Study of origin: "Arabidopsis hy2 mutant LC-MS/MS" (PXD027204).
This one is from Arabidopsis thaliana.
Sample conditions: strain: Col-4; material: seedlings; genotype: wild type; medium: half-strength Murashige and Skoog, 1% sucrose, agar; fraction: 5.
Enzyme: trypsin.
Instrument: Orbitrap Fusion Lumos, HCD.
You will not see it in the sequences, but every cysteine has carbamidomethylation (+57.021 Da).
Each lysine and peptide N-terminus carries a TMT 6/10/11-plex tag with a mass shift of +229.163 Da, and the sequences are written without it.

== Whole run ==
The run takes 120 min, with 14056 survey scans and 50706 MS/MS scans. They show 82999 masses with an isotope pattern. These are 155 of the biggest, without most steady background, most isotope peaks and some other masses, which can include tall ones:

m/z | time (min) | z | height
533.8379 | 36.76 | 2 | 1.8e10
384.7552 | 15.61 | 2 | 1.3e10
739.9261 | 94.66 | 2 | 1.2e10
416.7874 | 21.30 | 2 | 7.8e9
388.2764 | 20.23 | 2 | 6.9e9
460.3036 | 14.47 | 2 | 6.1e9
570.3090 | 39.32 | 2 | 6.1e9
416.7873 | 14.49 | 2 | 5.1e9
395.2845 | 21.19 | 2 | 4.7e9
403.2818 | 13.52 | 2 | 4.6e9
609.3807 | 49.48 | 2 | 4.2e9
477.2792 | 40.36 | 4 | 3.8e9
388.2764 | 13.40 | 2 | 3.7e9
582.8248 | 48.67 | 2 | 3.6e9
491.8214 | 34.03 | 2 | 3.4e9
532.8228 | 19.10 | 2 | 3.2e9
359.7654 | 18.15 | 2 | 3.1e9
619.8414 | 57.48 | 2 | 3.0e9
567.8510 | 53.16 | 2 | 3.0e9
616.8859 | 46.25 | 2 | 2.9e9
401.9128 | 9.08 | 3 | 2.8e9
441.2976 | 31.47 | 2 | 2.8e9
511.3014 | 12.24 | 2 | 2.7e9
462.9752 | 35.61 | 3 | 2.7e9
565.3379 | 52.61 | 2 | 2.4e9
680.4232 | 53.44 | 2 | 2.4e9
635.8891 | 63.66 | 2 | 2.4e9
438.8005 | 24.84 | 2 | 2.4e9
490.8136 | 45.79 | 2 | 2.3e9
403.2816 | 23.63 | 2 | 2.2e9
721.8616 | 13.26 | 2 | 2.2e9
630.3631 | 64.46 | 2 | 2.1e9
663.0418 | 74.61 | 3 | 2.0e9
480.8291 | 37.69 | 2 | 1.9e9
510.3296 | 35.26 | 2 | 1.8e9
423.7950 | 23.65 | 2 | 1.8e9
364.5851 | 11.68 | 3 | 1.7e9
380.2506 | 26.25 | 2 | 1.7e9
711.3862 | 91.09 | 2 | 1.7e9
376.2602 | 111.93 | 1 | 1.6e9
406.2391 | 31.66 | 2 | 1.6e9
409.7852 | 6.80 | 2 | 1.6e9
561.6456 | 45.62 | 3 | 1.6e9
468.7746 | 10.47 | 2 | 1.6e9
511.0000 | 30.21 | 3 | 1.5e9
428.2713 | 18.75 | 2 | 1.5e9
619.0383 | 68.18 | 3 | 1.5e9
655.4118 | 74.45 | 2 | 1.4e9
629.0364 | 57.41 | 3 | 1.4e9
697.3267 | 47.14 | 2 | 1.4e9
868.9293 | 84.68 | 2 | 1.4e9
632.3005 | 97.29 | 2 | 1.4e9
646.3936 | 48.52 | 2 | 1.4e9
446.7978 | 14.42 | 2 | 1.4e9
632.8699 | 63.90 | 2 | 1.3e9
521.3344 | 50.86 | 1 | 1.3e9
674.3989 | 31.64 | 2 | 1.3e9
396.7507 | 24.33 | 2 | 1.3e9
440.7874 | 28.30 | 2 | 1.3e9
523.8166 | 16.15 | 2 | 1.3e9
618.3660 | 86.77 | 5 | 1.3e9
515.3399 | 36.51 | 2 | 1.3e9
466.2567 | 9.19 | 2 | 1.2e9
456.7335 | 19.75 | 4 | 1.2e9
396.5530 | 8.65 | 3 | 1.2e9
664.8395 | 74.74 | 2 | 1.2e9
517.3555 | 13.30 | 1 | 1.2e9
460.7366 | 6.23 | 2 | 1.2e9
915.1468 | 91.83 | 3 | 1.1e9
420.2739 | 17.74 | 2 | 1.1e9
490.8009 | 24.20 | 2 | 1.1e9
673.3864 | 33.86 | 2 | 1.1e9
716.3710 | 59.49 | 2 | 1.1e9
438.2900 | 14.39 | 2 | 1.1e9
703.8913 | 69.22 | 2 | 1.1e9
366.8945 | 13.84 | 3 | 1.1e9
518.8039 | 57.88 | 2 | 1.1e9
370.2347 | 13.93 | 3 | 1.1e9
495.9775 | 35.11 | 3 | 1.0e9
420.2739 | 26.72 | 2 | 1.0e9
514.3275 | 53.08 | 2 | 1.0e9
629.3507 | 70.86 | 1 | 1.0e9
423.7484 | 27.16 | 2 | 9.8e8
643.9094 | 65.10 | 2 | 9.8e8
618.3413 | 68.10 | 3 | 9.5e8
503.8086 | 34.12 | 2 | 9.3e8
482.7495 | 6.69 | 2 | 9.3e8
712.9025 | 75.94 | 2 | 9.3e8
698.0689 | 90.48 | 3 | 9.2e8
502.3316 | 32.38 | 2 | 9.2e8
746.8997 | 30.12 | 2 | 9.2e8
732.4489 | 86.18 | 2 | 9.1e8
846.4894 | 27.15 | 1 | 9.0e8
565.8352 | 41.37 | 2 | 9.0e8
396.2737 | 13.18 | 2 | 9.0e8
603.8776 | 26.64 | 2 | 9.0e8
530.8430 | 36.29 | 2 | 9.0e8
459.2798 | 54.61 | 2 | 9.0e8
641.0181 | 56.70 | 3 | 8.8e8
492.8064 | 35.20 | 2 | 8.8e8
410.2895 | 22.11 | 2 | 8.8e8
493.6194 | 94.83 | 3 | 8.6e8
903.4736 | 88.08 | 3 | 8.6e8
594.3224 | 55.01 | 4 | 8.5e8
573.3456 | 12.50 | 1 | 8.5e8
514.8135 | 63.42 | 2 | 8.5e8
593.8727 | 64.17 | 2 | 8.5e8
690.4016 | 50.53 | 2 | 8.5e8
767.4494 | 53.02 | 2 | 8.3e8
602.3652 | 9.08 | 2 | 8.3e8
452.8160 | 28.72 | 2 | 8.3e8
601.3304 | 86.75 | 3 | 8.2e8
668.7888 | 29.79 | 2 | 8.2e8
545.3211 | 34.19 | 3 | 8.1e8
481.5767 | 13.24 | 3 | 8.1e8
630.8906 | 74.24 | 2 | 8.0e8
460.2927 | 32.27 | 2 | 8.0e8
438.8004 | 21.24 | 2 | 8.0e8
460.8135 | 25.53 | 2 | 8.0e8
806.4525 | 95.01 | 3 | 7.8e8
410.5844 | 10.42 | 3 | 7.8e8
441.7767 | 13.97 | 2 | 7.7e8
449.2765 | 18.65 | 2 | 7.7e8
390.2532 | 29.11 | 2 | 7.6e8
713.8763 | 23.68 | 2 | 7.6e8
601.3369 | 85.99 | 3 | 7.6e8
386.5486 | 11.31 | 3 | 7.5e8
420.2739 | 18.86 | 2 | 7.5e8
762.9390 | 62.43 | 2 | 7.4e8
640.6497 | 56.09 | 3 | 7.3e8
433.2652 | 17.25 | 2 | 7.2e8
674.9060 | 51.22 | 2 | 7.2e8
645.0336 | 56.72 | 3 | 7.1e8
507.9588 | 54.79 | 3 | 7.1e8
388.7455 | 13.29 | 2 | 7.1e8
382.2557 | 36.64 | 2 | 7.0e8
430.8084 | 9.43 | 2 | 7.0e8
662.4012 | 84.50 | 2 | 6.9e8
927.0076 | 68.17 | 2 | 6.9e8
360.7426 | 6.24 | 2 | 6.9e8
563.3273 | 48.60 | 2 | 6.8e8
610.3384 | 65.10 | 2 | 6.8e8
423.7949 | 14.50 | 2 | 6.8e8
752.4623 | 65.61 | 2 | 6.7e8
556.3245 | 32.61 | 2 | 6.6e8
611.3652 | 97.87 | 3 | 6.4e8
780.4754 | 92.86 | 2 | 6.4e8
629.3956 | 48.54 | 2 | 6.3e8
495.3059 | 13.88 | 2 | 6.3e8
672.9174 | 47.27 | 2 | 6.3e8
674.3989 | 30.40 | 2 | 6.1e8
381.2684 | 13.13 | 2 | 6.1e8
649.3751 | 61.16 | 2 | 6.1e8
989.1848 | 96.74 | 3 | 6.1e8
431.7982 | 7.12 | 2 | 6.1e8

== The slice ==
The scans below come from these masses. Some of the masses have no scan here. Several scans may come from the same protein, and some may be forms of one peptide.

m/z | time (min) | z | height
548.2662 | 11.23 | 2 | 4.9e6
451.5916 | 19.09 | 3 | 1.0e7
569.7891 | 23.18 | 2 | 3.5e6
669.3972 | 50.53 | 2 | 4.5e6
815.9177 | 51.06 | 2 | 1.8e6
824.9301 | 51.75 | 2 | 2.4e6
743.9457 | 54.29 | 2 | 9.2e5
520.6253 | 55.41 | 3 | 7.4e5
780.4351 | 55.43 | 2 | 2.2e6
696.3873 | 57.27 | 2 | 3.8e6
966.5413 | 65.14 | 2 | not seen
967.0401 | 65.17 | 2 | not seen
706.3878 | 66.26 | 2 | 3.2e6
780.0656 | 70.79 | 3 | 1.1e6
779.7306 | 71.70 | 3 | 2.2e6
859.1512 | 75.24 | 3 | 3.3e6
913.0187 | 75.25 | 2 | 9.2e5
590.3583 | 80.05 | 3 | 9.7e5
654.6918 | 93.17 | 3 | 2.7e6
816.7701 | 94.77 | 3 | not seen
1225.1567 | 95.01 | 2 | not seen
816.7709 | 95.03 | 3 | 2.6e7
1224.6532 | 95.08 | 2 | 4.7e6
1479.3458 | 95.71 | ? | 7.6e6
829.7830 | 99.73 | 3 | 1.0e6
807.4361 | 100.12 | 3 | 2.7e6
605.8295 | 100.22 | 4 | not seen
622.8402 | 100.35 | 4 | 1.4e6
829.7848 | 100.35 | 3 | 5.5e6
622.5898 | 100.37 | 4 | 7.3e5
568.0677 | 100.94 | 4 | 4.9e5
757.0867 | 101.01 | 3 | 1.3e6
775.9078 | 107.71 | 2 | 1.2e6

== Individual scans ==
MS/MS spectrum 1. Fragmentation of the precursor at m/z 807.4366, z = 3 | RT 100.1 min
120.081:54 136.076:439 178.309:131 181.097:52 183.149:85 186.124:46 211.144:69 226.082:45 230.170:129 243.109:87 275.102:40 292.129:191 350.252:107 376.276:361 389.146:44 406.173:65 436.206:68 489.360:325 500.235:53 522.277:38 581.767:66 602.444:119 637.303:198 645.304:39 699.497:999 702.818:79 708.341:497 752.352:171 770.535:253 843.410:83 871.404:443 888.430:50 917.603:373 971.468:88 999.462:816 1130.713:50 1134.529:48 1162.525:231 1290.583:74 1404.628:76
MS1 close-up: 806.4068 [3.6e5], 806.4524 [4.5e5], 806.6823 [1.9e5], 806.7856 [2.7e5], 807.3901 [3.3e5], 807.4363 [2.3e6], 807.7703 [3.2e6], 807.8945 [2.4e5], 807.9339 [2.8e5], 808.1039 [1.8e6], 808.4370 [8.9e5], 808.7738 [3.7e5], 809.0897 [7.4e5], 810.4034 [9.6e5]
Call: YEDAYQYQNVFAPLIK - 0.99
From: Regulator of nonsense transcripts 1 homolog (UPF1, Q9FJR0)
Peak labels:
- y1, 376.276
- y2, 489.360
- y3, 602.444
- y4, 699.497
- y4 2+, 350.252
- y5, 770.535
- y6, 917.603
- y8, 1130.713
- b2, 522.277
- b3, 637.303
- b4, 708.341
- b5, 871.404
- b6, 999.462
- b7, 1162.525
- b8, 1290.583
- b9, 1404.628
- a5, 843.410
- a6, 971.468
- a7, 1134.529
- internal PL-CO, 183.149
- internal PL, 211.144
- internal QN, 243.109
- internal YQ, 292.129
- internal YQN, 406.173
- imm. F, 120.081
- imm. Y, 136.076
- whole tag, 230.170

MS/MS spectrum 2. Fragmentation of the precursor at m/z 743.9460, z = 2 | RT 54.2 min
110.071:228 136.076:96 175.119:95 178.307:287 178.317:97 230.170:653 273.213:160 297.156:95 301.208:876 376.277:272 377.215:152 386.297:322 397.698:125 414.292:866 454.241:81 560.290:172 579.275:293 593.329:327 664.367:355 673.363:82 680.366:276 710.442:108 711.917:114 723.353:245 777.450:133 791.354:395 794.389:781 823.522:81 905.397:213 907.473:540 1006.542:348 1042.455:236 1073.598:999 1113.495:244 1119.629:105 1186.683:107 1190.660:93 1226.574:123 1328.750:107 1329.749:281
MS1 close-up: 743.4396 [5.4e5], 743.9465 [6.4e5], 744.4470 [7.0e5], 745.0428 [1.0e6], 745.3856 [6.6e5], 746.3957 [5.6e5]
Call: AIPAQIAGCK - 0.99
From: Histidinol dehydrogenase, chloroplastic (HISN8, Q9C5U8)
Peak labels:
- y1, 376.277
- y3, 593.329
- y4, 664.367
- y5, 777.450
- y8, 1073.598
- y9, 1186.683
- b1, 301.208
- b2, 414.292
- b5, 710.442
- b6, 823.522
- a1, 273.213
- a2, 386.297
- internal PAQ, 297.156
- whole tag, 230.170

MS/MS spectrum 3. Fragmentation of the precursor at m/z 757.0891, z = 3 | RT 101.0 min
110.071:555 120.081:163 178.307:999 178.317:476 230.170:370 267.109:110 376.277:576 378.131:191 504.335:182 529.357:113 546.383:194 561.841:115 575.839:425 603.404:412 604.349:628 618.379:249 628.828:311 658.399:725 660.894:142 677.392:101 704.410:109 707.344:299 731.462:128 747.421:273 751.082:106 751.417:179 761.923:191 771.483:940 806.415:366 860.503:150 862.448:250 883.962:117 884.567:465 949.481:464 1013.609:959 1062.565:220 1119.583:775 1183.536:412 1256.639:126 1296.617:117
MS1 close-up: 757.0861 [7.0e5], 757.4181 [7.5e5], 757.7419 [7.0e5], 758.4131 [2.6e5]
Call: SLVEIIEHGLSDENQK - 0.99
From: hypothetical protein (AN1_LOCUS26742, A0A654GF01)
Peak labels:
- y1, 376.277
- y2, 504.335
- y3, 618.379
- y4, 747.421
- y5, 862.448
- y6, 949.481
- y7, 1062.565
- y8, 1119.583
- y9, 1256.639
- y9 2+, 628.828
- b3, 529.357
- b4, 658.399
- b5, 771.483
- b6, 884.567
- b7, 1013.609
- b8 2+, 575.839
- b9 2+, 604.349
- b10 2+, 660.894
- b11 2+, 704.410
- b12 2+, 761.923
- prec-H2O 3+, 751.082
- prec-NH3 3+, 751.417
- internal EH, 267.109
- imm. H, 110.071
- whole tag, 230.170

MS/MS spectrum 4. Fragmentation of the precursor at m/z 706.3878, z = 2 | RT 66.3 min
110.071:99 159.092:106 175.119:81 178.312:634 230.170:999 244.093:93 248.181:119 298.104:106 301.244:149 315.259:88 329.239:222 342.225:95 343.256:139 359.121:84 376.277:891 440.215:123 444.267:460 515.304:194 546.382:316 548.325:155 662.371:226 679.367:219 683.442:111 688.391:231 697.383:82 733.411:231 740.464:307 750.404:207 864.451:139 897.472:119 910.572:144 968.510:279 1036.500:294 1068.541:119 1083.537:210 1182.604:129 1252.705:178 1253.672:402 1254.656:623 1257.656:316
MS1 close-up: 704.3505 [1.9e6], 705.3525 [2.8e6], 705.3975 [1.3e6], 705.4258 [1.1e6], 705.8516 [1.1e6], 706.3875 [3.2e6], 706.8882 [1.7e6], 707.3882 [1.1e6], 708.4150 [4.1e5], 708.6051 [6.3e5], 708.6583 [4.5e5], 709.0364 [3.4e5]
Call: VDAFAMGDK - 0.99
From: hypothetical protein (AN1_LOCUS26742, A0A654GF01)
Peak labels:
- y1, 376.277
- y3, 548.325
- y4, 679.367
- y5, 750.404
- y6, 897.472
- y7, 968.510
- y8, 1083.537
- b1, 329.239
- b2, 444.267
- b3, 515.304
- b4, 662.371
- b5, 733.411
- b6, 864.451
- b8, 1036.500
- a1, 301.244
- prec-H2O 2+, 697.383
- whole tag, 230.170

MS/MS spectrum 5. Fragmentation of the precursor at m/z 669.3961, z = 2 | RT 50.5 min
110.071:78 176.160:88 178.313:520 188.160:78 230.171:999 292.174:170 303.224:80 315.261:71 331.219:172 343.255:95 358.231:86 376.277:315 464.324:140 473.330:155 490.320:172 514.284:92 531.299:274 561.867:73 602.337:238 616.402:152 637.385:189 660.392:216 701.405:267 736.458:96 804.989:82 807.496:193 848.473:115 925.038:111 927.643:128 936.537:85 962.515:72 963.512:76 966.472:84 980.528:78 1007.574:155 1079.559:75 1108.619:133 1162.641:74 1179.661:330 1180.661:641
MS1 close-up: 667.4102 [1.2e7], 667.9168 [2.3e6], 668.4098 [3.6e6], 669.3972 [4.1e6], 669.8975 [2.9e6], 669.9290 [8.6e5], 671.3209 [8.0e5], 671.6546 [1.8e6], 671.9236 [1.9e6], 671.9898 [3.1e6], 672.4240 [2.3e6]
Call: TAEAVFNK - 0.99
From: Pentatricopeptide repeat-containing protein At1g15480, mitochondrial (At1g15480, Q9XI21)
Peak labels:
- y1, 376.277
- y2, 490.320
- y3, 637.385
- y4, 736.458
- y5, 807.496
- y6, 936.537
- y7, 1007.574
- b1, 331.219
- b3, 531.299
- b4, 602.337
- b5, 701.405
- b6, 848.473
- b7, 962.515
- a1, 303.224
- prec-H2O 2+, 660.392
- whole tag, 230.171
- b7 13C, 963.512

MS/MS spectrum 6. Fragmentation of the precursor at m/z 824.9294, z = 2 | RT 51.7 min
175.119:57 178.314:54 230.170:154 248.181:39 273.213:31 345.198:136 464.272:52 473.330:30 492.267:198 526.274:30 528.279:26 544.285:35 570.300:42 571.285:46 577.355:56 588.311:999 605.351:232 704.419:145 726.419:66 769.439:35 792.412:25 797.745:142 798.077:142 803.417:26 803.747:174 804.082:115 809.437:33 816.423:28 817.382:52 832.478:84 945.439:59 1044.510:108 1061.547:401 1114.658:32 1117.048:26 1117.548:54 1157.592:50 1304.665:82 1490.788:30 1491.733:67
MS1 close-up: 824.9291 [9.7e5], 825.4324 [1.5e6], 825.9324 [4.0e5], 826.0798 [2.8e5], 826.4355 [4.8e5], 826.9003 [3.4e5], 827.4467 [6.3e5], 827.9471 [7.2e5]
Call: DFIVQGGDPTGTGR - 0.99
From: Peptidyl-prolyl cis-trans isomerase CYP18-2 (CYP18-2, Q9SIH1)
Peak labels:
- y1, 175.119
- y6, 588.311
- y9, 817.382
- y10, 945.439
- y11, 1044.510
- y12, 1157.592
- y13, 1304.665
- b1, 345.198
- b2, 492.267
- b3, 605.351
- b4, 704.419
- b5, 832.478
- b8, 1061.547
- y6-H2O, 570.300
- y6-NH3, 571.285
- a2, 464.272
- a3, 577.355
- prec-NH3 2+, 816.423
- whole tag, 230.170

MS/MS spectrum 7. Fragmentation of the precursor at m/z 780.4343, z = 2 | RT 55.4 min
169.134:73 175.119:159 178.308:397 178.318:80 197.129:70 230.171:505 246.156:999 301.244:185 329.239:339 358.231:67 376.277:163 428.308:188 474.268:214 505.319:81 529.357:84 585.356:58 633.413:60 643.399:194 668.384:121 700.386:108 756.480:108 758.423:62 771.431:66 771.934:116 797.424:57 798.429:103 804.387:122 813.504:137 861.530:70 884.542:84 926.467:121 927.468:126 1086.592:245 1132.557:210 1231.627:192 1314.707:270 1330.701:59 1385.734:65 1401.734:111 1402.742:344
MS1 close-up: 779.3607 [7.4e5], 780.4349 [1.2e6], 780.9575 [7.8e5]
Call: VVTNLGASDIDAR - 0.99
From: hypothetical protein (AN1_LOCUS26742, A0A654GF01)
Peak labels:
- y1, 175.119
- y2, 246.156
- y4, 474.268
- y8, 804.387
- y11, 1132.557
- y12, 1231.627
- b1, 329.239
- b2, 428.308
- b3, 529.357
- b4, 643.399
- b5, 756.480
- b6, 813.504
- b7, 884.542
- b9, 1086.592
- b11, 1314.707
- a1, 301.244
- prec-H2O 2+, 771.431
- whole tag, 230.171
- prec-H2O 2+ 13C, 771.934
Another precursor seems to contribute: QLNDVESAVK [z=2] - y1 376.277, b3 585.356, y4 633.413, b4 700.386, y6 861.530

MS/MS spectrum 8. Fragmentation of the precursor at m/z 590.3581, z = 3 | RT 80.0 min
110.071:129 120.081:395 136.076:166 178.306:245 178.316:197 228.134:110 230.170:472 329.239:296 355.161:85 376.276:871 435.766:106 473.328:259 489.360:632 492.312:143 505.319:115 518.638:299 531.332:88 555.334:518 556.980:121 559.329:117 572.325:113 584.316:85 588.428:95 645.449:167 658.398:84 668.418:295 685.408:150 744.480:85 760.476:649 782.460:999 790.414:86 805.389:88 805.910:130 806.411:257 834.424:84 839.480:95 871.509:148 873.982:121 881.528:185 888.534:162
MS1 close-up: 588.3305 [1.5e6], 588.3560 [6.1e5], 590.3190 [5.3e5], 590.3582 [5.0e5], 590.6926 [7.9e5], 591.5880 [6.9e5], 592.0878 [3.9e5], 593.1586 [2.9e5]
Call: VPELNVQN(+0.98)GVLK - 0.99
From: hypothetical protein (AN1_LOCUS26742, A0A654GF01)
Peak labels:
- y1, 376.276
- y2, 489.360
- y3, 588.428
- y4, 645.449
- y5, 760.476
- y6, 888.534
- b1, 329.239
- b3, 555.334
- b4, 668.418
- b5, 782.460
- b6, 881.528
- y6-NH3, 871.509
- internal LN, 228.134
- whole tag, 230.170

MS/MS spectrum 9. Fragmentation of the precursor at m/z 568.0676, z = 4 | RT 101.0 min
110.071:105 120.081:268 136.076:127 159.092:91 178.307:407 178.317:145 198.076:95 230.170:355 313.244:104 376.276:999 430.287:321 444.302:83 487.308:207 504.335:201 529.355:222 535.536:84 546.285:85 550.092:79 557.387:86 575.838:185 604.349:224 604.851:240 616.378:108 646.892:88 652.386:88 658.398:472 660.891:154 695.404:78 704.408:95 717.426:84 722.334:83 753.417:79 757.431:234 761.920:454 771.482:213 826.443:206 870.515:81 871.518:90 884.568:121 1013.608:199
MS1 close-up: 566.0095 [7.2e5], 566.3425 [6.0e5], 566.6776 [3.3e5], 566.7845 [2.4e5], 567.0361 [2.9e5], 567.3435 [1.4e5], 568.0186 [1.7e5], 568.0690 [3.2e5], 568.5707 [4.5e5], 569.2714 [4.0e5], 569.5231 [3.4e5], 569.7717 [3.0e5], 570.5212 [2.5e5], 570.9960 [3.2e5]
The same neutral mass as scan 3, in a different charge state and at about the same time. Recurring here: that scan's b7, b8 2+, b9 2+, b10 2+, b11 2+, b12 2+, y1 and y2.
Call: SLVEIIEHGLSDENQK - 0.99
From: hypothetical protein (AN1_LOCUS26742, A0A654GF01)
Peak labels:
- y1, 376.276
- y2, 504.335
- b2, 430.287
- b3, 529.355
- b4, 658.398
- b5, 771.482
- b6, 884.568
- b7, 1013.608
- b8 2+, 575.838
- b9 2+, 604.349
- b10 2+, 660.891
- b11 2+, 704.408
- b12 2+, 761.920
- b13 2+, 826.443
- y2-NH3, 487.308
- b11-H2O 2+, 695.404
- imm. H, 110.071
- whole tag, 230.170
- b9 2+ 13C, 604.851

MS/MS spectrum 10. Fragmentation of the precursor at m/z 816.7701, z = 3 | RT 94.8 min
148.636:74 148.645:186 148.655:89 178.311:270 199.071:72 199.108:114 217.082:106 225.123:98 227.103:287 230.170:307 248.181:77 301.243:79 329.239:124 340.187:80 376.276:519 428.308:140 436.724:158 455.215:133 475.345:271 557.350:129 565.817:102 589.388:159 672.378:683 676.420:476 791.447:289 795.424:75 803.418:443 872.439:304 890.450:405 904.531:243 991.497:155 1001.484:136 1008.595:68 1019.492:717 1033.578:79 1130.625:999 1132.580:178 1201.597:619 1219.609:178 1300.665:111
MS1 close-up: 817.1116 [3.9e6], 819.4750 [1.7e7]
Call: VVEDMSELSVPELDSNVK - 0.99
From: Histidinol dehydrogenase, chloroplastic (HISN8, Q9C5U8)
Peak labels:
- y1, 376.276
- y2, 475.345
- y3, 589.388
- y4, 676.420
- y5, 791.447
- y6, 904.531
- y7, 1033.578
- y8, 1130.625
- y8 2+, 565.817
- b1, 329.239
- b2, 428.308
- b3, 557.350
- b4, 672.378
- b5, 803.418
- b6, 890.450
- b7, 1019.492
- b8, 1132.580
- b9, 1219.609
- b6-H2O, 872.439
- b7-H2O, 1001.484
- b9-H2O, 1201.597
- b10-H2O, 1300.665
- a1, 301.243
- a7, 991.497
- internal SE-H2O, 199.071
- internal PE-CO, 199.108
- internal SE, 217.082
- internal PE, 227.103
- internal PEL, 340.187
- internal PELD, 455.215
- whole tag, 230.170

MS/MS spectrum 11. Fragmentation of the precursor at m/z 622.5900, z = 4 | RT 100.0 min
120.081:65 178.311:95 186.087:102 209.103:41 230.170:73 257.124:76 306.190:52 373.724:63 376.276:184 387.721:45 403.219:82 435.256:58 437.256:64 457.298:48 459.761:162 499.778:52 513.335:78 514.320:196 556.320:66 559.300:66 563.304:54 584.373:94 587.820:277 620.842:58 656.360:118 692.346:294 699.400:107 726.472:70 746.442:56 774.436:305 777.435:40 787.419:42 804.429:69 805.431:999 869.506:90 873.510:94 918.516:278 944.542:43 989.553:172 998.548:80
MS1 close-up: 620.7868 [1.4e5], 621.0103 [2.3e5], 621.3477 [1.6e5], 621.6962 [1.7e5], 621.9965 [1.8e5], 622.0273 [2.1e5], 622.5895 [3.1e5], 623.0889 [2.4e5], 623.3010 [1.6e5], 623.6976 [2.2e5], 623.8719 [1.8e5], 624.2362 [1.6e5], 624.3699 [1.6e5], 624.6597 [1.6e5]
Call: NLGPYVATMAEIEGLDAHK - 0.99
From: Histidinol dehydrogenase, chloroplastic (HISN8, Q9C5U8)
Peak labels:
- y1, 376.276
- y2, 513.335
- y3, 584.373
- y4, 699.400
- y6, 869.506
- y6 2+, 435.256
- y7, 998.548
- y7 2+, 499.778
- y8 2+, 556.320
- y9 2+, 620.842
- y10 2+, 656.360
- b2, 457.298
- b3, 514.320
- b5, 774.436
- b6, 873.510
- b7, 944.542
- a5, 746.442
- whole tag, 230.170

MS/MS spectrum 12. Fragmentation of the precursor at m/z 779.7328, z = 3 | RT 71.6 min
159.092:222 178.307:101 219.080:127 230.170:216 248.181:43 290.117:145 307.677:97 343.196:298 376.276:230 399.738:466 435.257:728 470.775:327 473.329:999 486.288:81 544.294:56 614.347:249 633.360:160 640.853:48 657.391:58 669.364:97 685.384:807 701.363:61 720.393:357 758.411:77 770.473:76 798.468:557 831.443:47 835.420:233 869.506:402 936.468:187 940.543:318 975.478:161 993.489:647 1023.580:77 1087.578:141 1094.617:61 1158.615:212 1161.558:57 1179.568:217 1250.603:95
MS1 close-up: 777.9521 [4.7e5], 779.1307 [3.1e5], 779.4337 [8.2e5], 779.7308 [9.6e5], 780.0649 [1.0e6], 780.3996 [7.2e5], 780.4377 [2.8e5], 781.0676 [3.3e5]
Call: AGGAQAIAAM(+15.99)AWGTDSCPK - 0.99
From: Histidinol dehydrogenase, chloroplastic (HISN8, Q9C5U8)
Peak labels:
- y1, 376.276
- y2, 473.329
- y3, 633.360
- y4, 720.393
- y5, 835.420
- y6, 936.468
- y7, 993.489
- y8, 1179.568
- y9, 1250.603
- b4, 486.288
- b5, 614.347
- b6, 685.384
- b7, 798.468
- b8, 869.506
- b9, 940.543
- b10, 1087.578
- b11, 1158.615
- y7-H2O, 975.478
- y8-H2O, 1161.558
- b10-CH4SO, 1023.580
- b11-CH4SO, 1094.617
- a6, 657.391
- a7, 770.473
- internal AM(+15.99), 219.080
- internal AAM(+15.99), 290.117
- imm. W, 159.092
- whole tag, 230.170

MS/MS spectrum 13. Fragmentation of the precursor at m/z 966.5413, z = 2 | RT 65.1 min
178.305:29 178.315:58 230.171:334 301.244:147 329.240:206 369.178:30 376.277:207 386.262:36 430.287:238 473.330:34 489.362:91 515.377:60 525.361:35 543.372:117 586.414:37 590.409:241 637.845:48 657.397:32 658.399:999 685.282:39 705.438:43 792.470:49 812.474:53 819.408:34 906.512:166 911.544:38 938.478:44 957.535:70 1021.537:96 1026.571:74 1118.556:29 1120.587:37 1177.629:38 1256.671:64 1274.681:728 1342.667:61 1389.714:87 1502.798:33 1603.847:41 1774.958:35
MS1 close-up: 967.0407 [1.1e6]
Call: VTIDPGVDNSDTLK - 0.99
From: Chaperone protein dnaJ GFA2, mitochondrial (GFA2, Q8GWW8)
Peak labels:
- y1, 376.277
- y2, 489.362
- y3, 590.409
- y4, 705.438
- y5, 792.470
- y6, 906.512
- y7, 1021.537
- y9, 1177.629
- y10, 1274.681
- y10 2+, 637.845
- y11, 1389.714
- y12, 1502.798
- y13, 1603.847
- b1, 329.240
- b2, 430.287
- b3, 543.372
- b4, 658.399
- b6, 812.474
- b7, 911.544
- b8, 1026.571
- b11, 1342.667
- y10-H2O, 1256.671
- b3-H2O, 525.361
- a1, 301.244
- a3, 515.377
- prec-H2O 2+, 957.535
- internal DPGV, 369.178
- whole tag, 230.171

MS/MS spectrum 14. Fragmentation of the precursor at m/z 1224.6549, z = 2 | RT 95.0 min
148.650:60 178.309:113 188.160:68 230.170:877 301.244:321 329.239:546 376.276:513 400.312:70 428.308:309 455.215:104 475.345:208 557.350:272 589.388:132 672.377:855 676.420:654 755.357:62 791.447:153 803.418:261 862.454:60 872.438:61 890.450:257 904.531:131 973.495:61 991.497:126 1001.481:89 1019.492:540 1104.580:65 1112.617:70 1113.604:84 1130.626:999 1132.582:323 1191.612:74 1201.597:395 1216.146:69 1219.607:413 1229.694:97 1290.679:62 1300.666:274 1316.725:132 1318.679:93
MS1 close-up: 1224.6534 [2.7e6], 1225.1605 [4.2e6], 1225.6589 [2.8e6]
Same neutral mass as scan 10, in a different charge state and at about the same time. Shared peaks include scan 10's b9, y1, y2, y3, y4, y5, y6 and y8.
Call: VVEDMSELSVPELDSNVK - 0.99
From: Histidinol dehydrogenase, chloroplastic (HISN8, Q9C5U8)
Peak labels:
- y1, 376.276
- y2, 475.345
- y3, 589.388
- y4, 676.420
- y5, 791.447
- y6, 904.531
- y8, 1130.626
- y9, 1229.694
- y10, 1316.725
- b1, 329.239
- b2, 428.308
- b3, 557.350
- b4, 672.377
- b5, 803.418
- b6, 890.450
- b7, 1019.492
- b8, 1132.582
- b9, 1219.607
- b10, 1318.679
- y8-H2O, 1112.617
- y8-NH3, 1113.604
- b6-H2O, 872.438
- b7-H2O, 1001.481
- b9-H2O, 1201.597
- b10-H2O, 1300.666
- a1, 301.244
- a2, 400.312
- a6, 862.454
- a7, 991.497
- a8, 1104.580
- a9, 1191.612
- a10, 1290.679
- prec-NH3 2+, 1216.146
- internal PELD, 455.215
- whole tag, 230.170

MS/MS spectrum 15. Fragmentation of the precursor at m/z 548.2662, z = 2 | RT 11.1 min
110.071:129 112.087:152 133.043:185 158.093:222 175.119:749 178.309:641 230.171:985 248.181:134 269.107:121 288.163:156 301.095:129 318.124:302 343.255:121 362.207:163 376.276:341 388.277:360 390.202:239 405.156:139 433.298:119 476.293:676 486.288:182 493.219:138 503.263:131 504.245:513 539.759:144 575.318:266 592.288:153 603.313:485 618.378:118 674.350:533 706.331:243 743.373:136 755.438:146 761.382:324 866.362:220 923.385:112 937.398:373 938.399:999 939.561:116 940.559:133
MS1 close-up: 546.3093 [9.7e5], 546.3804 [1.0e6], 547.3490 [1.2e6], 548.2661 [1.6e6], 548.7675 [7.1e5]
Call: CNVASCR - 0.99
From: Regulator of nonsense transcripts 1 homolog (UPF1, Q9FJR0)
Peak labels:
- y1, 175.119
- y4, 493.219
- y5, 592.288
- y6, 706.331
- b1, 390.202
- b2, 504.245
- b3, 603.313
- b4, 674.350
- b5, 761.382
- y1-NH3, 158.093
- y2-NH3, 318.124
- y3-NH3, 405.156
- b5-H2O, 743.373
- a1, 362.207
- a3, 575.318
- imm. R-NH3, 112.087
- imm. C(cam), 133.043
- whole tag, 230.171

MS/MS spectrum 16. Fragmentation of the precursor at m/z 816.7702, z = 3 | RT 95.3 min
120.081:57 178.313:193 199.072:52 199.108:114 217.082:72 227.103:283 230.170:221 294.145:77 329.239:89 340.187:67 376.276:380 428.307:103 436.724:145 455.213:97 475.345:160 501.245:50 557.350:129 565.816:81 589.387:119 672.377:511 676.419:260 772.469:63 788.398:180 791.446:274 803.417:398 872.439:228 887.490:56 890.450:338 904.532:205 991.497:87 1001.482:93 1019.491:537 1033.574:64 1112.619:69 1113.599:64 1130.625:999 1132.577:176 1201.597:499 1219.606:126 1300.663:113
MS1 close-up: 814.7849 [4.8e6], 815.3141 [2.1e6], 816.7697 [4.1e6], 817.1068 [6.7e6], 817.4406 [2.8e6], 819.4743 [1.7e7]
Same precursor as scan 10. The peaks in common include scan 10's y2, y3, y4, y5, y6, y7, y8 and y8 2+.
Call: VVEDMSELSVPELDSNVK - 0.99
From: Histidinol dehydrogenase, chloroplastic (HISN8, Q9C5U8)
Peak labels:
- y1, 376.276
- y2, 475.345
- y3, 589.387
- y4, 676.419
- y5, 791.446
- y6, 904.532
- y7, 1033.574
- y8, 1130.625
- y8 2+, 565.816
- b1, 329.239
- b2, 428.307
- b3, 557.350
- b4, 672.377
- b5, 803.417
- b6, 890.450
- b7, 1019.491
- b8, 1132.577
- b9, 1219.606
- y8-H2O, 1112.619
- y8-NH3, 1113.599
- b6-H2O, 872.439
- b7-H2O, 1001.482
- b9-H2O, 1201.597
- b10-H2O, 1300.663
- a7, 991.497
- internal SE-H2O, 199.072
- internal PE-CO, 199.108
- internal SE, 217.082
- internal PE, 227.103
- internal PEL, 340.187
- internal PELD, 455.213
- whole tag, 230.170

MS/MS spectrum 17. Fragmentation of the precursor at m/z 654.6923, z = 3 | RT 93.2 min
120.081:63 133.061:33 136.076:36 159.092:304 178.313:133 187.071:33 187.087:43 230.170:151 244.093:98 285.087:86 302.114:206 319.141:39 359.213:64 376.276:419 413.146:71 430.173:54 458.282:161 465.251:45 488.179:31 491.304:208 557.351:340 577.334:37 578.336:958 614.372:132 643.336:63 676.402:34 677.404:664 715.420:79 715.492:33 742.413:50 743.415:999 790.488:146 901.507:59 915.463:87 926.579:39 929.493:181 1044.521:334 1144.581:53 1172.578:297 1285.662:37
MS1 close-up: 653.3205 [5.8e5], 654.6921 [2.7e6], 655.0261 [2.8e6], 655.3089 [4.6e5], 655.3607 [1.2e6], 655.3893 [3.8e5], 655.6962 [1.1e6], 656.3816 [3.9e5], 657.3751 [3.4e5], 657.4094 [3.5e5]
Call: EVVGEWDQLVSDK - 0.99
From: Cytochrome P450 72A15 (CYP72A15, Q9LUC5)
Peak labels:
- y1, 376.276
- y2, 491.304
- y3, 578.336
- y4, 677.404
- y5, 790.488
- b1, 359.213
- b2, 458.282
- b3, 557.351
- b4, 614.372
- b5, 743.415
- b6, 929.493
- b7, 1044.521
- b8, 1172.578
- b9, 1285.662
- a5, 715.420
- a8, 1144.581
- internal GE, 187.071
- internal DQ, 244.093
- internal WD, 302.114
- internal WDQ, 430.173
- internal GEWD, 488.179
- imm. W, 159.092
- whole tag, 230.170

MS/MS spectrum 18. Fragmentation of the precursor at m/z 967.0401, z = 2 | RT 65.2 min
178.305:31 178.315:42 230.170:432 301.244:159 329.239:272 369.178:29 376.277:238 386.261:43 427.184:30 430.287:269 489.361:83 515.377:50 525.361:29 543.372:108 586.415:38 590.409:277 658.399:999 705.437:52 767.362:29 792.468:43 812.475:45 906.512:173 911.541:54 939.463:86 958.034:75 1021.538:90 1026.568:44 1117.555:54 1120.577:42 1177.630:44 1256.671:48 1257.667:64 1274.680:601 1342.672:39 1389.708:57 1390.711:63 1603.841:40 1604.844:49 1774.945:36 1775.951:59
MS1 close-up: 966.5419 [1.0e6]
Call: VTIDPGVDNSDTLK with an M+1 precursor - 0.99
From: Chaperone protein dnaJ GFA2, mitochondrial (GFA2, Q8GWW8)
Peak labels:
- y1, 376.277
- y2, 489.361
- y3, 590.409
- y4, 705.437
- y5, 792.468
- y6, 906.512
- y7, 1021.538
- y9, 1177.630
- y10, 1274.680
- y11, 1389.708
- y13, 1603.841
- b1, 329.239
- b2, 430.287
- b3, 543.372
- b4, 658.399
- b6, 812.475
- b7, 911.541
- b8, 1026.568
- b11, 1342.672
- y10-H2O, 1256.671
- b3-H2O, 525.361
- a1, 301.244
- a3, 515.377
- prec-NH3 2+, 958.034
- internal DPGV, 369.178
- whole tag, 230.170
- y10-H2O 13C, 1257.667
- y11 13C, 1390.711
- y13 13C, 1604.844

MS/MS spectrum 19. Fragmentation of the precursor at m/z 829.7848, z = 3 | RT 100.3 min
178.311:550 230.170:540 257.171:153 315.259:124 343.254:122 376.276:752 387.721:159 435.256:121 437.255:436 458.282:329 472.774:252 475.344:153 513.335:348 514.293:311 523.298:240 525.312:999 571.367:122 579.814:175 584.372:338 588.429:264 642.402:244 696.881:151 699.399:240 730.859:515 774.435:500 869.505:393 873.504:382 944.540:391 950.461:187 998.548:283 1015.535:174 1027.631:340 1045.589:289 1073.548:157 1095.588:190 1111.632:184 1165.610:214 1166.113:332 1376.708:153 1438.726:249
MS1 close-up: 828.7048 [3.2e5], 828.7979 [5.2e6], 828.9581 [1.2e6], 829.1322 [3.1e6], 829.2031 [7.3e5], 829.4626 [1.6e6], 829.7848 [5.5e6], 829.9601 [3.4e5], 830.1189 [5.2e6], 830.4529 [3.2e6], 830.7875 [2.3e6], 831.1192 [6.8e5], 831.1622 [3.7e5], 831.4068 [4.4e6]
The same neutral mass as scan 11, at another charge and at about the same time. Shared peaks include scan 11's b7, y1, y2, y3, y4, y6, y6 2+ and y7.
Call: NLGPYVATMAEIEGLDAHK - 0.98
From: Histidinol dehydrogenase, chloroplastic (HISN8, Q9C5U8)
Peak labels:
- y1, 376.276
- y2, 513.335
- y2 2+, 257.171
- y3, 584.372
- y4, 699.399
- y6, 869.505
- y6 2+, 435.256
- y7, 998.548
- y8, 1111.632
- b5, 774.435
- b6, 873.504
- b7, 944.540
- b8, 1045.589
- b11, 1376.708
- whole tag, 230.170

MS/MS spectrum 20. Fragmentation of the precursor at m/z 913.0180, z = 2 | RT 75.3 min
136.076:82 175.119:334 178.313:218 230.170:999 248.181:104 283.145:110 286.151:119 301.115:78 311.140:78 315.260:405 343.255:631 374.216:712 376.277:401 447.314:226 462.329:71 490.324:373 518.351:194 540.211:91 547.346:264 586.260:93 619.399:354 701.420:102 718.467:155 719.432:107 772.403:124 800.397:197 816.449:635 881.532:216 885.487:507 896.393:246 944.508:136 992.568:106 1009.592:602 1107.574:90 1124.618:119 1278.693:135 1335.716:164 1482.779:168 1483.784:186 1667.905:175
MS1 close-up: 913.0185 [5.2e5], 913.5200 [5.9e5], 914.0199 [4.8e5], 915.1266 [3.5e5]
Call: IFGPGN(+0.98)QYVTAAK - 0.99
From: Histidinol dehydrogenase, chloroplastic (HISN8, Q9C5U8)
Peak labels:
- y1, 376.277
- y2, 447.314
- y3, 518.351
- y4, 619.399
- y5, 718.467
- y6, 881.532
- y7, 1009.592
- y8, 1124.618
- y10, 1278.693
- y11, 1335.716
- y12, 1482.779
- b1, 343.255
- b2, 490.324
- b3, 547.346
- b5, 701.420
- b6, 816.449
- b7, 944.508
- b8, 1107.574
- y7-NH3, 992.568
- a1, 315.260
- a2, 462.329
- internal GN(+0.98)Q, 301.115
- imm. Y, 136.076
- whole tag, 230.170
- y12 13C, 1483.784

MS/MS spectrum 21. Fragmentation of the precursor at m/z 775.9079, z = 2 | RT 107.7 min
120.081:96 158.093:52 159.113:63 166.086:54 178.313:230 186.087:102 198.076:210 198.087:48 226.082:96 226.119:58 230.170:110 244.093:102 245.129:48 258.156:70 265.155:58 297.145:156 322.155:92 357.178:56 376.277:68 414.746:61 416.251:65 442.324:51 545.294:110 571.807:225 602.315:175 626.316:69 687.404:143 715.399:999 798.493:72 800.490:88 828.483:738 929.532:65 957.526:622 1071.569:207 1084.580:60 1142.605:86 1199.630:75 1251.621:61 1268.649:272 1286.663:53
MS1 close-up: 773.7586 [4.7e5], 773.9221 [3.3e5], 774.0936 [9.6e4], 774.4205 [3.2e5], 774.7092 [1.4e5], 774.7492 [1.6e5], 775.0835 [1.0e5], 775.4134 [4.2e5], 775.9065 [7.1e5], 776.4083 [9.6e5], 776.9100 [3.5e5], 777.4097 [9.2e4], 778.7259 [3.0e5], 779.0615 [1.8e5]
Call: WEGLIENAGSVF - 0.99
From: Histidinol dehydrogenase, chloroplastic (HISN8, Q9C5U8)
Peak labels:
- y1, 166.086
- y2, 265.155
- b1, 416.251
- b2, 545.294
- b3, 602.315
- b4, 715.399
- b5, 828.483
- b6, 957.526
- b7, 1071.569
- b8, 1142.605
- b9, 1199.630
- b10, 1286.663
- b10-H2O, 1268.649
- a4, 687.404
- a5, 800.490
- a6, 929.532
- internal NA-CO, 158.093
- internal NA, 186.087
- internal EN-H2O, 226.082
- internal EN, 244.093
- internal IEN, 357.178
- imm. F, 120.081
- whole tag, 230.170

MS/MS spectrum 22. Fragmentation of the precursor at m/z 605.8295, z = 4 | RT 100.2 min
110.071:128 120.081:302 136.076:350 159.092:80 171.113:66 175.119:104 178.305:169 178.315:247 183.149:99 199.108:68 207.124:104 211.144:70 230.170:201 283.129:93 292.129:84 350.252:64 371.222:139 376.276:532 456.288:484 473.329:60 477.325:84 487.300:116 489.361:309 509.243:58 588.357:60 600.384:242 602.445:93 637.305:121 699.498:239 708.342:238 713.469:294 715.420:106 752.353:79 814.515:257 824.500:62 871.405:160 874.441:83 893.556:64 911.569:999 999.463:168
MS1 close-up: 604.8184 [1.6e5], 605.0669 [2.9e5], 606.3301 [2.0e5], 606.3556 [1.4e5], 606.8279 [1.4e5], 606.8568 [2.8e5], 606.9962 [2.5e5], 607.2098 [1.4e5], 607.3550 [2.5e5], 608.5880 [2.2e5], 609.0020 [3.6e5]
The same neutral mass as scan 1, in a different charge state and at about the same time. Shared peaks include scan 1's b4, b5, b6, y1, y2, y3, y4 and y4 2+.
Call: YEDAYQYQNVFAPLIK - 0.99
From: Regulator of nonsense transcripts 1 homolog (UPF1, Q9FJR0)
Peak labels:
- y1, 376.276
- y2, 489.361
- y3, 602.445
- y4, 699.498
- y4 2+, 350.252
- b3, 637.305
- b4, 708.342
- b5, 871.405
- b6, 999.463
- imm. F, 120.081
- imm. Y, 136.076
- whole tag, 230.170

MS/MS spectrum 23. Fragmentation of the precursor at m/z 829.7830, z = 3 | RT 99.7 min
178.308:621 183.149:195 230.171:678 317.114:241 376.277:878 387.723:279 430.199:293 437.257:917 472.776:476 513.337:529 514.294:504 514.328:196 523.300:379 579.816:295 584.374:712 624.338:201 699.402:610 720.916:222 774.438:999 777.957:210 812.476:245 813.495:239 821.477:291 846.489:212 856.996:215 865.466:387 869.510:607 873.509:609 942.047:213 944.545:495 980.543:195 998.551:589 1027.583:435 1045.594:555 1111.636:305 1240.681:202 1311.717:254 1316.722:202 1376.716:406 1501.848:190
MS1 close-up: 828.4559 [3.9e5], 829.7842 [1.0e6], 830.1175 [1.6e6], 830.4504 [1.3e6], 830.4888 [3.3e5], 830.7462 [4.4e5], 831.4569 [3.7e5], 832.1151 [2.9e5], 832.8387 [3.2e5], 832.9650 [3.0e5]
The same neutral mass as scan 11, in a different charge state and at about the same time. The peaks in common include that scan's b6, b7, y1, y2, y3, y4, y6 and y7.
Call: NLGPYVATMAEIEGLDAHK - 0.99
From: Histidinol dehydrogenase, chloroplastic (HISN8, Q9C5U8)
Peak labels:
- y1, 376.277
- y2, 513.337
- y3, 584.374
- y4, 699.402
- y6, 869.510
- y7, 998.551
- y8, 1111.636
- y9, 1240.681
- y10, 1311.717
- b5, 774.438
- b6, 873.509
- b7, 944.545
- b8, 1045.594
- b11, 1376.716
- y7-H2O, 980.543
- b8-H2O, 1027.583
- whole tag, 230.171

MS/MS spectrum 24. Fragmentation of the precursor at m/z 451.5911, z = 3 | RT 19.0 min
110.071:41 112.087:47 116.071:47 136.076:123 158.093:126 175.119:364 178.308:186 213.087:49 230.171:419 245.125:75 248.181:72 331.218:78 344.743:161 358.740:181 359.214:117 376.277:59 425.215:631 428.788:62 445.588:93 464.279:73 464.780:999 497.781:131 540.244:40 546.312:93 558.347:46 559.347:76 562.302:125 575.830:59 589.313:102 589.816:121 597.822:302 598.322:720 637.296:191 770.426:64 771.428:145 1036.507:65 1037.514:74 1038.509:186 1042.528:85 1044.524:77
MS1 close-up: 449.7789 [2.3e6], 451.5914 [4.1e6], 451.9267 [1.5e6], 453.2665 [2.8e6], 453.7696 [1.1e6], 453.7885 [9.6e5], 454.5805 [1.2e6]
Call: EKPDYSR - 0.99
From: Pyrophosphate-energized membrane proton pump 2 (AVPL1, Q56ZN6)
Peak labels:
- y1, 175.119
- y3, 425.215
- y4, 540.244
- y5, 637.296
- y6 2+, 497.781
- b1, 359.214
- b2 2+, 358.740
- b4 2+, 464.780
- b5 2+, 546.312
- y1-NH3, 158.093
- y2-NH3, 245.125
- a1, 331.218
- prec-H2O 3+, 445.588
- internal PD, 213.087
- imm. R-NH3, 112.087
- imm. Y, 136.076
- whole tag, 230.171

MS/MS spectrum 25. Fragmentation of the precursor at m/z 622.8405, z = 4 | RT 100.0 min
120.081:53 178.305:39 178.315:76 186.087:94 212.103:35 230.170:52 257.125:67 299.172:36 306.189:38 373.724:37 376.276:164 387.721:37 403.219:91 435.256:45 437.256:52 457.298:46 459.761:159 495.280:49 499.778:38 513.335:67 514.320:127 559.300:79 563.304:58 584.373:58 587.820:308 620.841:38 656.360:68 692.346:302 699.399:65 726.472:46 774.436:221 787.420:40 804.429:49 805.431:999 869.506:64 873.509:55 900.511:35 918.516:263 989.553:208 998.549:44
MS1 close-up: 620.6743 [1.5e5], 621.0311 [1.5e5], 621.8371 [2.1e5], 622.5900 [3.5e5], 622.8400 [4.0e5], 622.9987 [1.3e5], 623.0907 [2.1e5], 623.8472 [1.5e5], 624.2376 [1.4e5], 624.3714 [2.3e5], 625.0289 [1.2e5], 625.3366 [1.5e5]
Call: NLGPYVATMAEIEGLDAHK with an M+1 precursor - 0.99
From: Histidinol dehydrogenase, chloroplastic (HISN8, Q9C5U8)
Peak labels:
- y1, 376.276
- y2, 513.335
- y3, 584.373
- y4, 699.399
- y6, 869.506
- y6 2+, 435.256
- y7, 998.549
- y7 2+, 499.778
- y9 2+, 620.841
- y10 2+, 656.360
- b2, 457.298
- b3, 514.320
- b5, 774.436
- b6, 873.509
- whole tag, 230.170

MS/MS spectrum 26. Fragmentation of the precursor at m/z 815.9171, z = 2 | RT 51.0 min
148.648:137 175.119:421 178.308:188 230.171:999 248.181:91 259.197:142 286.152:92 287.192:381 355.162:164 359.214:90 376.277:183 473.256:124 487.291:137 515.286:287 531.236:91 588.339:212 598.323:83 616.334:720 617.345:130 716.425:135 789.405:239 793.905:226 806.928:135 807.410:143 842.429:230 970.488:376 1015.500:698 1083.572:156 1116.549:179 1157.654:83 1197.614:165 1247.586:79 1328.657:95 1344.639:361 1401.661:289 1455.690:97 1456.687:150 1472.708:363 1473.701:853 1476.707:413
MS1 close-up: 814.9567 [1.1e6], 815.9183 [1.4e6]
Call: GPMTPEQLNMQR - 0.99
From: hypothetical protein (AN1_LOCUS26742, A0A654GF01)
Peak labels:
- y1, 175.119
- y6, 789.405
- y8, 1015.500
- y9, 1116.549
- y10, 1247.586
- y11, 1344.639
- b1, 287.192
- b3, 515.286
- b4, 616.334
- b6, 842.429
- b7, 970.488
- b8, 1083.572
- b9, 1197.614
- b10, 1328.657
- y2-NH3, 286.152
- y4-NH3, 531.236
- b4-H2O, 598.323
- a1, 259.197
- a3, 487.291
- a4, 588.339
- prec-NH3 2+, 807.410
- internal PEQ, 355.162
- whole tag, 230.171

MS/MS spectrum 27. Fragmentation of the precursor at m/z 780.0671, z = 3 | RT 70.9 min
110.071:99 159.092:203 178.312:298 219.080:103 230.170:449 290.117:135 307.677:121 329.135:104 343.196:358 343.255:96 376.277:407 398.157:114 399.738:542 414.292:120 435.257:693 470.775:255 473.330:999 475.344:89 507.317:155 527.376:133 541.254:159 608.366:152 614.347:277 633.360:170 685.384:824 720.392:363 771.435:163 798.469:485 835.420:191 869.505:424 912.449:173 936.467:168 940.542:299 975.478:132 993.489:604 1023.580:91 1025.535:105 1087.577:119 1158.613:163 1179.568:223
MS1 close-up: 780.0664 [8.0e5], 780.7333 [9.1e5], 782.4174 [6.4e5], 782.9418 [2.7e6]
Call: AGGAQAIAAM(+15.99)AWGTDSCPK with an M+1 precursor - 0.99
From: Histidinol dehydrogenase, chloroplastic (HISN8, Q9C5U8)
Peak labels:
- y1, 376.277
- y2, 473.330
- y3, 633.360
- y4, 720.392
- y5, 835.420
- y6, 936.467
- y7, 993.489
- y8, 1179.568
- b5, 614.347
- b6, 685.384
- b7, 798.469
- b8, 869.505
- b9, 940.542
- b10, 1087.577
- b11, 1158.613
- y7-H2O, 975.478
- b10-CH4SO, 1023.580
- internal AM(+15.99), 219.080
- internal AAM(+15.99), 290.117
- imm. W, 159.092
- whole tag, 230.170

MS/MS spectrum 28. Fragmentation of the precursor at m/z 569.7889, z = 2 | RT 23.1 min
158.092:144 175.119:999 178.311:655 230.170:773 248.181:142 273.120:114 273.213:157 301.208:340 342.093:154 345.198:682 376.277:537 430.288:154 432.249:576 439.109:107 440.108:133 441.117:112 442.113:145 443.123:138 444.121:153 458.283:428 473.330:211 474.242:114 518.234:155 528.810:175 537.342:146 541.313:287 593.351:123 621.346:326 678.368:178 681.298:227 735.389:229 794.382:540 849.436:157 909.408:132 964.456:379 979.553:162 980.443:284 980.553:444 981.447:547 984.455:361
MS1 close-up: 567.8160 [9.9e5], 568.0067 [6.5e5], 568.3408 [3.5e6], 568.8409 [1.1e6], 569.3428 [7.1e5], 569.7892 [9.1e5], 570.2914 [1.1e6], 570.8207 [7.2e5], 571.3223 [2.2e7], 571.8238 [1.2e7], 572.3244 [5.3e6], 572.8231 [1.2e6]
Call: DLYGGNDR - 0.99
From: hypothetical protein (AN1_LOCUS26742, A0A654GF01)
Peak labels:
- y1, 175.119
- y5, 518.234
- y6, 681.298
- y7, 794.382
- b1, 345.198
- b2, 458.283
- b3, 621.346
- b4, 678.368
- b5, 735.389
- b6, 849.436
- b7, 964.456
- y1-NH3, 158.092
- y2-NH3, 273.120
- a2, 430.288
- a3, 593.351
- whole tag, 230.170

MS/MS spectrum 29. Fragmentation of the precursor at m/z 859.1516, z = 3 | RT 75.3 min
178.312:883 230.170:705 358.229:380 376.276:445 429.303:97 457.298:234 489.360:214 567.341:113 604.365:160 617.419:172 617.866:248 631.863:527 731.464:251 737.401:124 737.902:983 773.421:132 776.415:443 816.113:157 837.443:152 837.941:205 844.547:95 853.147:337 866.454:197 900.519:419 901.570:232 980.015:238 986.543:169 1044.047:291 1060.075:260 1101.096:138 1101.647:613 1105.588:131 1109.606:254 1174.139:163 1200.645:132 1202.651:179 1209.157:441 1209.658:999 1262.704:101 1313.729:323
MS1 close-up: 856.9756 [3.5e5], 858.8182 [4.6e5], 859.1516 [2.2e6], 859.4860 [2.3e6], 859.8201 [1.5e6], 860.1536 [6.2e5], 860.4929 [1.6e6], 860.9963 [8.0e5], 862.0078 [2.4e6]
Call: QVFGDKEPDAEGLNQLK - 0.99
From: Cytochrome P450 72A15 (CYP72A15, Q9LUC5) (or a close relative)
Peak labels:
- y1, 376.276
- y2, 489.360
- y3, 617.419
- y4, 731.464
- y5, 844.547
- y6, 901.570
- y8, 1101.647
- y10, 1313.729
- y12 2+, 900.519
- y14 2+, 986.543
- y15 2+, 1060.075
- y16 2+, 1109.606
- b1, 358.229
- b2, 457.298
- b3, 604.365
- b5, 776.415
- b6 2+, 567.341
- b7 2+, 631.863
- b9 2+, 737.902
- b10 2+, 773.421
- b11 2+, 837.941
- b12 2+, 866.454
- b14 2+, 980.015
- b15 2+, 1044.047
- y16-NH3 2+, 1101.096
- a2, 429.303
- prec-H2O 3+, 853.147
- whole tag, 230.170

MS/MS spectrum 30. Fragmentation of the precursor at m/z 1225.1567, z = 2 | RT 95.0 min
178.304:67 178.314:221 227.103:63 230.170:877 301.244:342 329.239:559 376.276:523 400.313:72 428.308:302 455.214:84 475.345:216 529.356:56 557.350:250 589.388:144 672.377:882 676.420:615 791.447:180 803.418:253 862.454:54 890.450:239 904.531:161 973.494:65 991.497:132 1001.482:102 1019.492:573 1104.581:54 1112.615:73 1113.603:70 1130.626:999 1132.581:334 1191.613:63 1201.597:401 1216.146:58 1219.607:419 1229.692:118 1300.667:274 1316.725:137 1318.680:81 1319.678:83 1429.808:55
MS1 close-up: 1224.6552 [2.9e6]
Call: VVEDMSELSVPELDSNVK with an M+1 precursor - 0.99
From: Histidinol dehydrogenase, chloroplastic (HISN8, Q9C5U8)
Peak labels:
- y1, 376.276
- y2, 475.345
- y3, 589.388
- y4, 676.420
- y5, 791.447
- y6, 904.531
- y8, 1130.626
- y9, 1229.692
- y10, 1316.725
- y11, 1429.808
- b1, 329.239
- b2, 428.308
- b3, 557.350
- b4, 672.377
- b5, 803.418
- b6, 890.450
- b7, 1019.492
- b8, 1132.581
- b9, 1219.607
- b10, 1318.680
- y8-H2O, 1112.615
- y8-NH3, 1113.603
- b7-H2O, 1001.482
- b9-H2O, 1201.597
- b10-H2O, 1300.667
- a1, 301.244
- a2, 400.313
- a3, 529.356
- a6, 862.454
- a7, 991.497
- a8, 1104.581
- a9, 1191.613
- prec-NH3 2+, 1216.146
- internal PE, 227.103
- internal PELD, 455.214
- whole tag, 230.170
- b10 13C, 1319.678

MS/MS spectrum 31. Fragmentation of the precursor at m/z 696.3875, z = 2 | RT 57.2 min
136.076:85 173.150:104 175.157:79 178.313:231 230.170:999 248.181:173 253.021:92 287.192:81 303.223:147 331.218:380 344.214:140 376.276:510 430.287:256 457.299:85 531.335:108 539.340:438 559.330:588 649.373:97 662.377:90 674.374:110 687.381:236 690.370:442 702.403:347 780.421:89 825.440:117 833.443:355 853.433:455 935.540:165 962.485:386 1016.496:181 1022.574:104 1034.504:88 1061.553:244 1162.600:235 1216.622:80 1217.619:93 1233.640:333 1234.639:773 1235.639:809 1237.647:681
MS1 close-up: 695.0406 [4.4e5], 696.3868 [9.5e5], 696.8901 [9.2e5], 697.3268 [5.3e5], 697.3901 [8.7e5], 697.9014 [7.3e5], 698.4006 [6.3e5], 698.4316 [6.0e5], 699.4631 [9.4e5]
Call: TVEMYYK - 0.99
From: Peptidyl-prolyl cis-trans isomerase CYP18-2 (CYP18-2, Q9SIH1)
Peak labels:
- y1, 376.276
- y2, 539.340
- y3, 702.403
- y4, 833.443
- y5, 962.485
- y6, 1061.553
- b1, 331.218
- b2, 430.287
- b3, 559.330
- b4, 690.370
- b5, 853.433
- b6, 1016.496
- a1, 303.223
- a3, 531.335
- a4, 662.377
- a5, 825.440
- prec-H2O 2+, 687.381
- imm. Y, 136.076
- whole tag, 230.170

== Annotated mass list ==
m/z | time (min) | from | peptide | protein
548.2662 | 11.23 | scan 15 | CNVASCR | UPF1
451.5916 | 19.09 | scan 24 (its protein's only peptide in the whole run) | EKPDYSR | AVPL1 (rests on one peptide)
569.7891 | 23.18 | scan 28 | DLYGGNDR | hypothetical protein (A0A654GF01)
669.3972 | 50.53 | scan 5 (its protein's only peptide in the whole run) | TAEAVFNK | At1g15480 (rests on one peptide)
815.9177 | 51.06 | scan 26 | GPMTPEQLNMQR | hypothetical protein (A0A654GF01)
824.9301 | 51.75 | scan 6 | DFIVQGGDPTGTGR | CYP18-2
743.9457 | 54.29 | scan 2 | AIPAQIAGCK | HISN8
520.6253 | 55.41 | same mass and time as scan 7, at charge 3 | VVTNLGASDIDAR | hypothetical protein (A0A654GF01)
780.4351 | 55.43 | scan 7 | VVTNLGASDIDAR | hypothetical protein (A0A654GF01)
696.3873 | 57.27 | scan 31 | TVEMYYK | CYP18-2
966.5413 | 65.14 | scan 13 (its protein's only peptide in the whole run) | VTIDPGVDNSDTLK | GFA2 (rests on one peptide)
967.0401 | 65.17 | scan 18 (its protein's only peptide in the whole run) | VTIDPGVDNSDTLK with an M+1 precursor | GFA2 (rests on one peptide)
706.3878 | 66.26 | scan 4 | VDAFAMGDK | hypothetical protein (A0A654GF01)
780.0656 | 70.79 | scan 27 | AGGAQAIAAM(+15.99)AWGTDSCPK with an M+1 precursor | HISN8
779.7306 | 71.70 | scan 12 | AGGAQAIAAM(+15.99)AWGTDSCPK | HISN8
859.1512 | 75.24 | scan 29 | QVFGDKEPDAEGLNQLK | CYP72A15 (or a close relative)
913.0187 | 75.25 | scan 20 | IFGPGN(+0.98)QYVTAAK | HISN8
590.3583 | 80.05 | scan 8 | VPELNVQN(+0.98)GVLK | hypothetical protein (A0A654GF01)
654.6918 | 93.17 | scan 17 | EVVGEWDQLVSDK | CYP72A15
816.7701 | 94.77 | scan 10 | VVEDMSELSVPELDSNVK | HISN8
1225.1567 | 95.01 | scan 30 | VVEDMSELSVPELDSNVK with an M+1 precursor | HISN8
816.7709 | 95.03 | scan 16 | VVEDMSELSVPELDSNVK | HISN8
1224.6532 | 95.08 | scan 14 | VVEDMSELSVPELDSNVK | HISN8
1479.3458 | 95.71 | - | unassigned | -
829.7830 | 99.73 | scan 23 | NLGPYVATMAEIEGLDAHK | HISN8
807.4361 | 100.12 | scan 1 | YEDAYQYQNVFAPLIK | UPF1
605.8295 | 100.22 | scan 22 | YEDAYQYQNVFAPLIK | UPF1
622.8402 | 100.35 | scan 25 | NLGPYVATMAEIEGLDAHK with an M+1 precursor | HISN8
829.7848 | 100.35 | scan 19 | NLGPYVATMAEIEGLDAHK | HISN8
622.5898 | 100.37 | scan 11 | NLGPYVATMAEIEGLDAHK | HISN8
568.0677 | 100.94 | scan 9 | SLVEIIEHGLSDENQK | hypothetical protein (A0A654GF01)
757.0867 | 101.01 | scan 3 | SLVEIIEHGLSDENQK | hypothetical protein (A0A654GF01)
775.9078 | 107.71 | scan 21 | WEGLIENAGSVF | HISN8

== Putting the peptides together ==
- Scans 1, 15 and 22: 2 peptides of Regulator of nonsense transcripts 1 homolog (UPF1, Q9FJR0). These scans cover residues 154-160 and 315-330 of its 1254 residues.
- Scans 2, 10, 11, 12, 14, 16, 19, 20, 21, 23, 25, 27 and 30: 6 peptides of Histidinol dehydrogenase, chloroplastic (HISN8, Q9C5U8). These scans cover residues 93-110, 171-180, 213-231, 235-247, 368-379 and 432-450 of its 466 residues.
- Scans 3, 4, 7, 8, 9, 26 and 28: 6 peptides of hypothetical protein (AN1_LOCUS26742, A0A654GF01). These scans cover residues 33-40, 120-128, 340-351, 650-665, 840-852 and 1104-1115 of its 1270 residues.
- Scans 6 and 31: 2 peptides of Peptidyl-prolyl cis-trans isomerase CYP18-2 (CYP18-2, Q9SIH1). These scans cover residues 22-28 and 57-70 of its 164 residues.
- Scans 17 and 29: 2 peptides of Cytochrome P450 72A15 (CYP72A15, Q9LUC5). These scans cover residues 177-189 and 354-370 of its 512 residues. 1 of the peptides could also come from a close relative.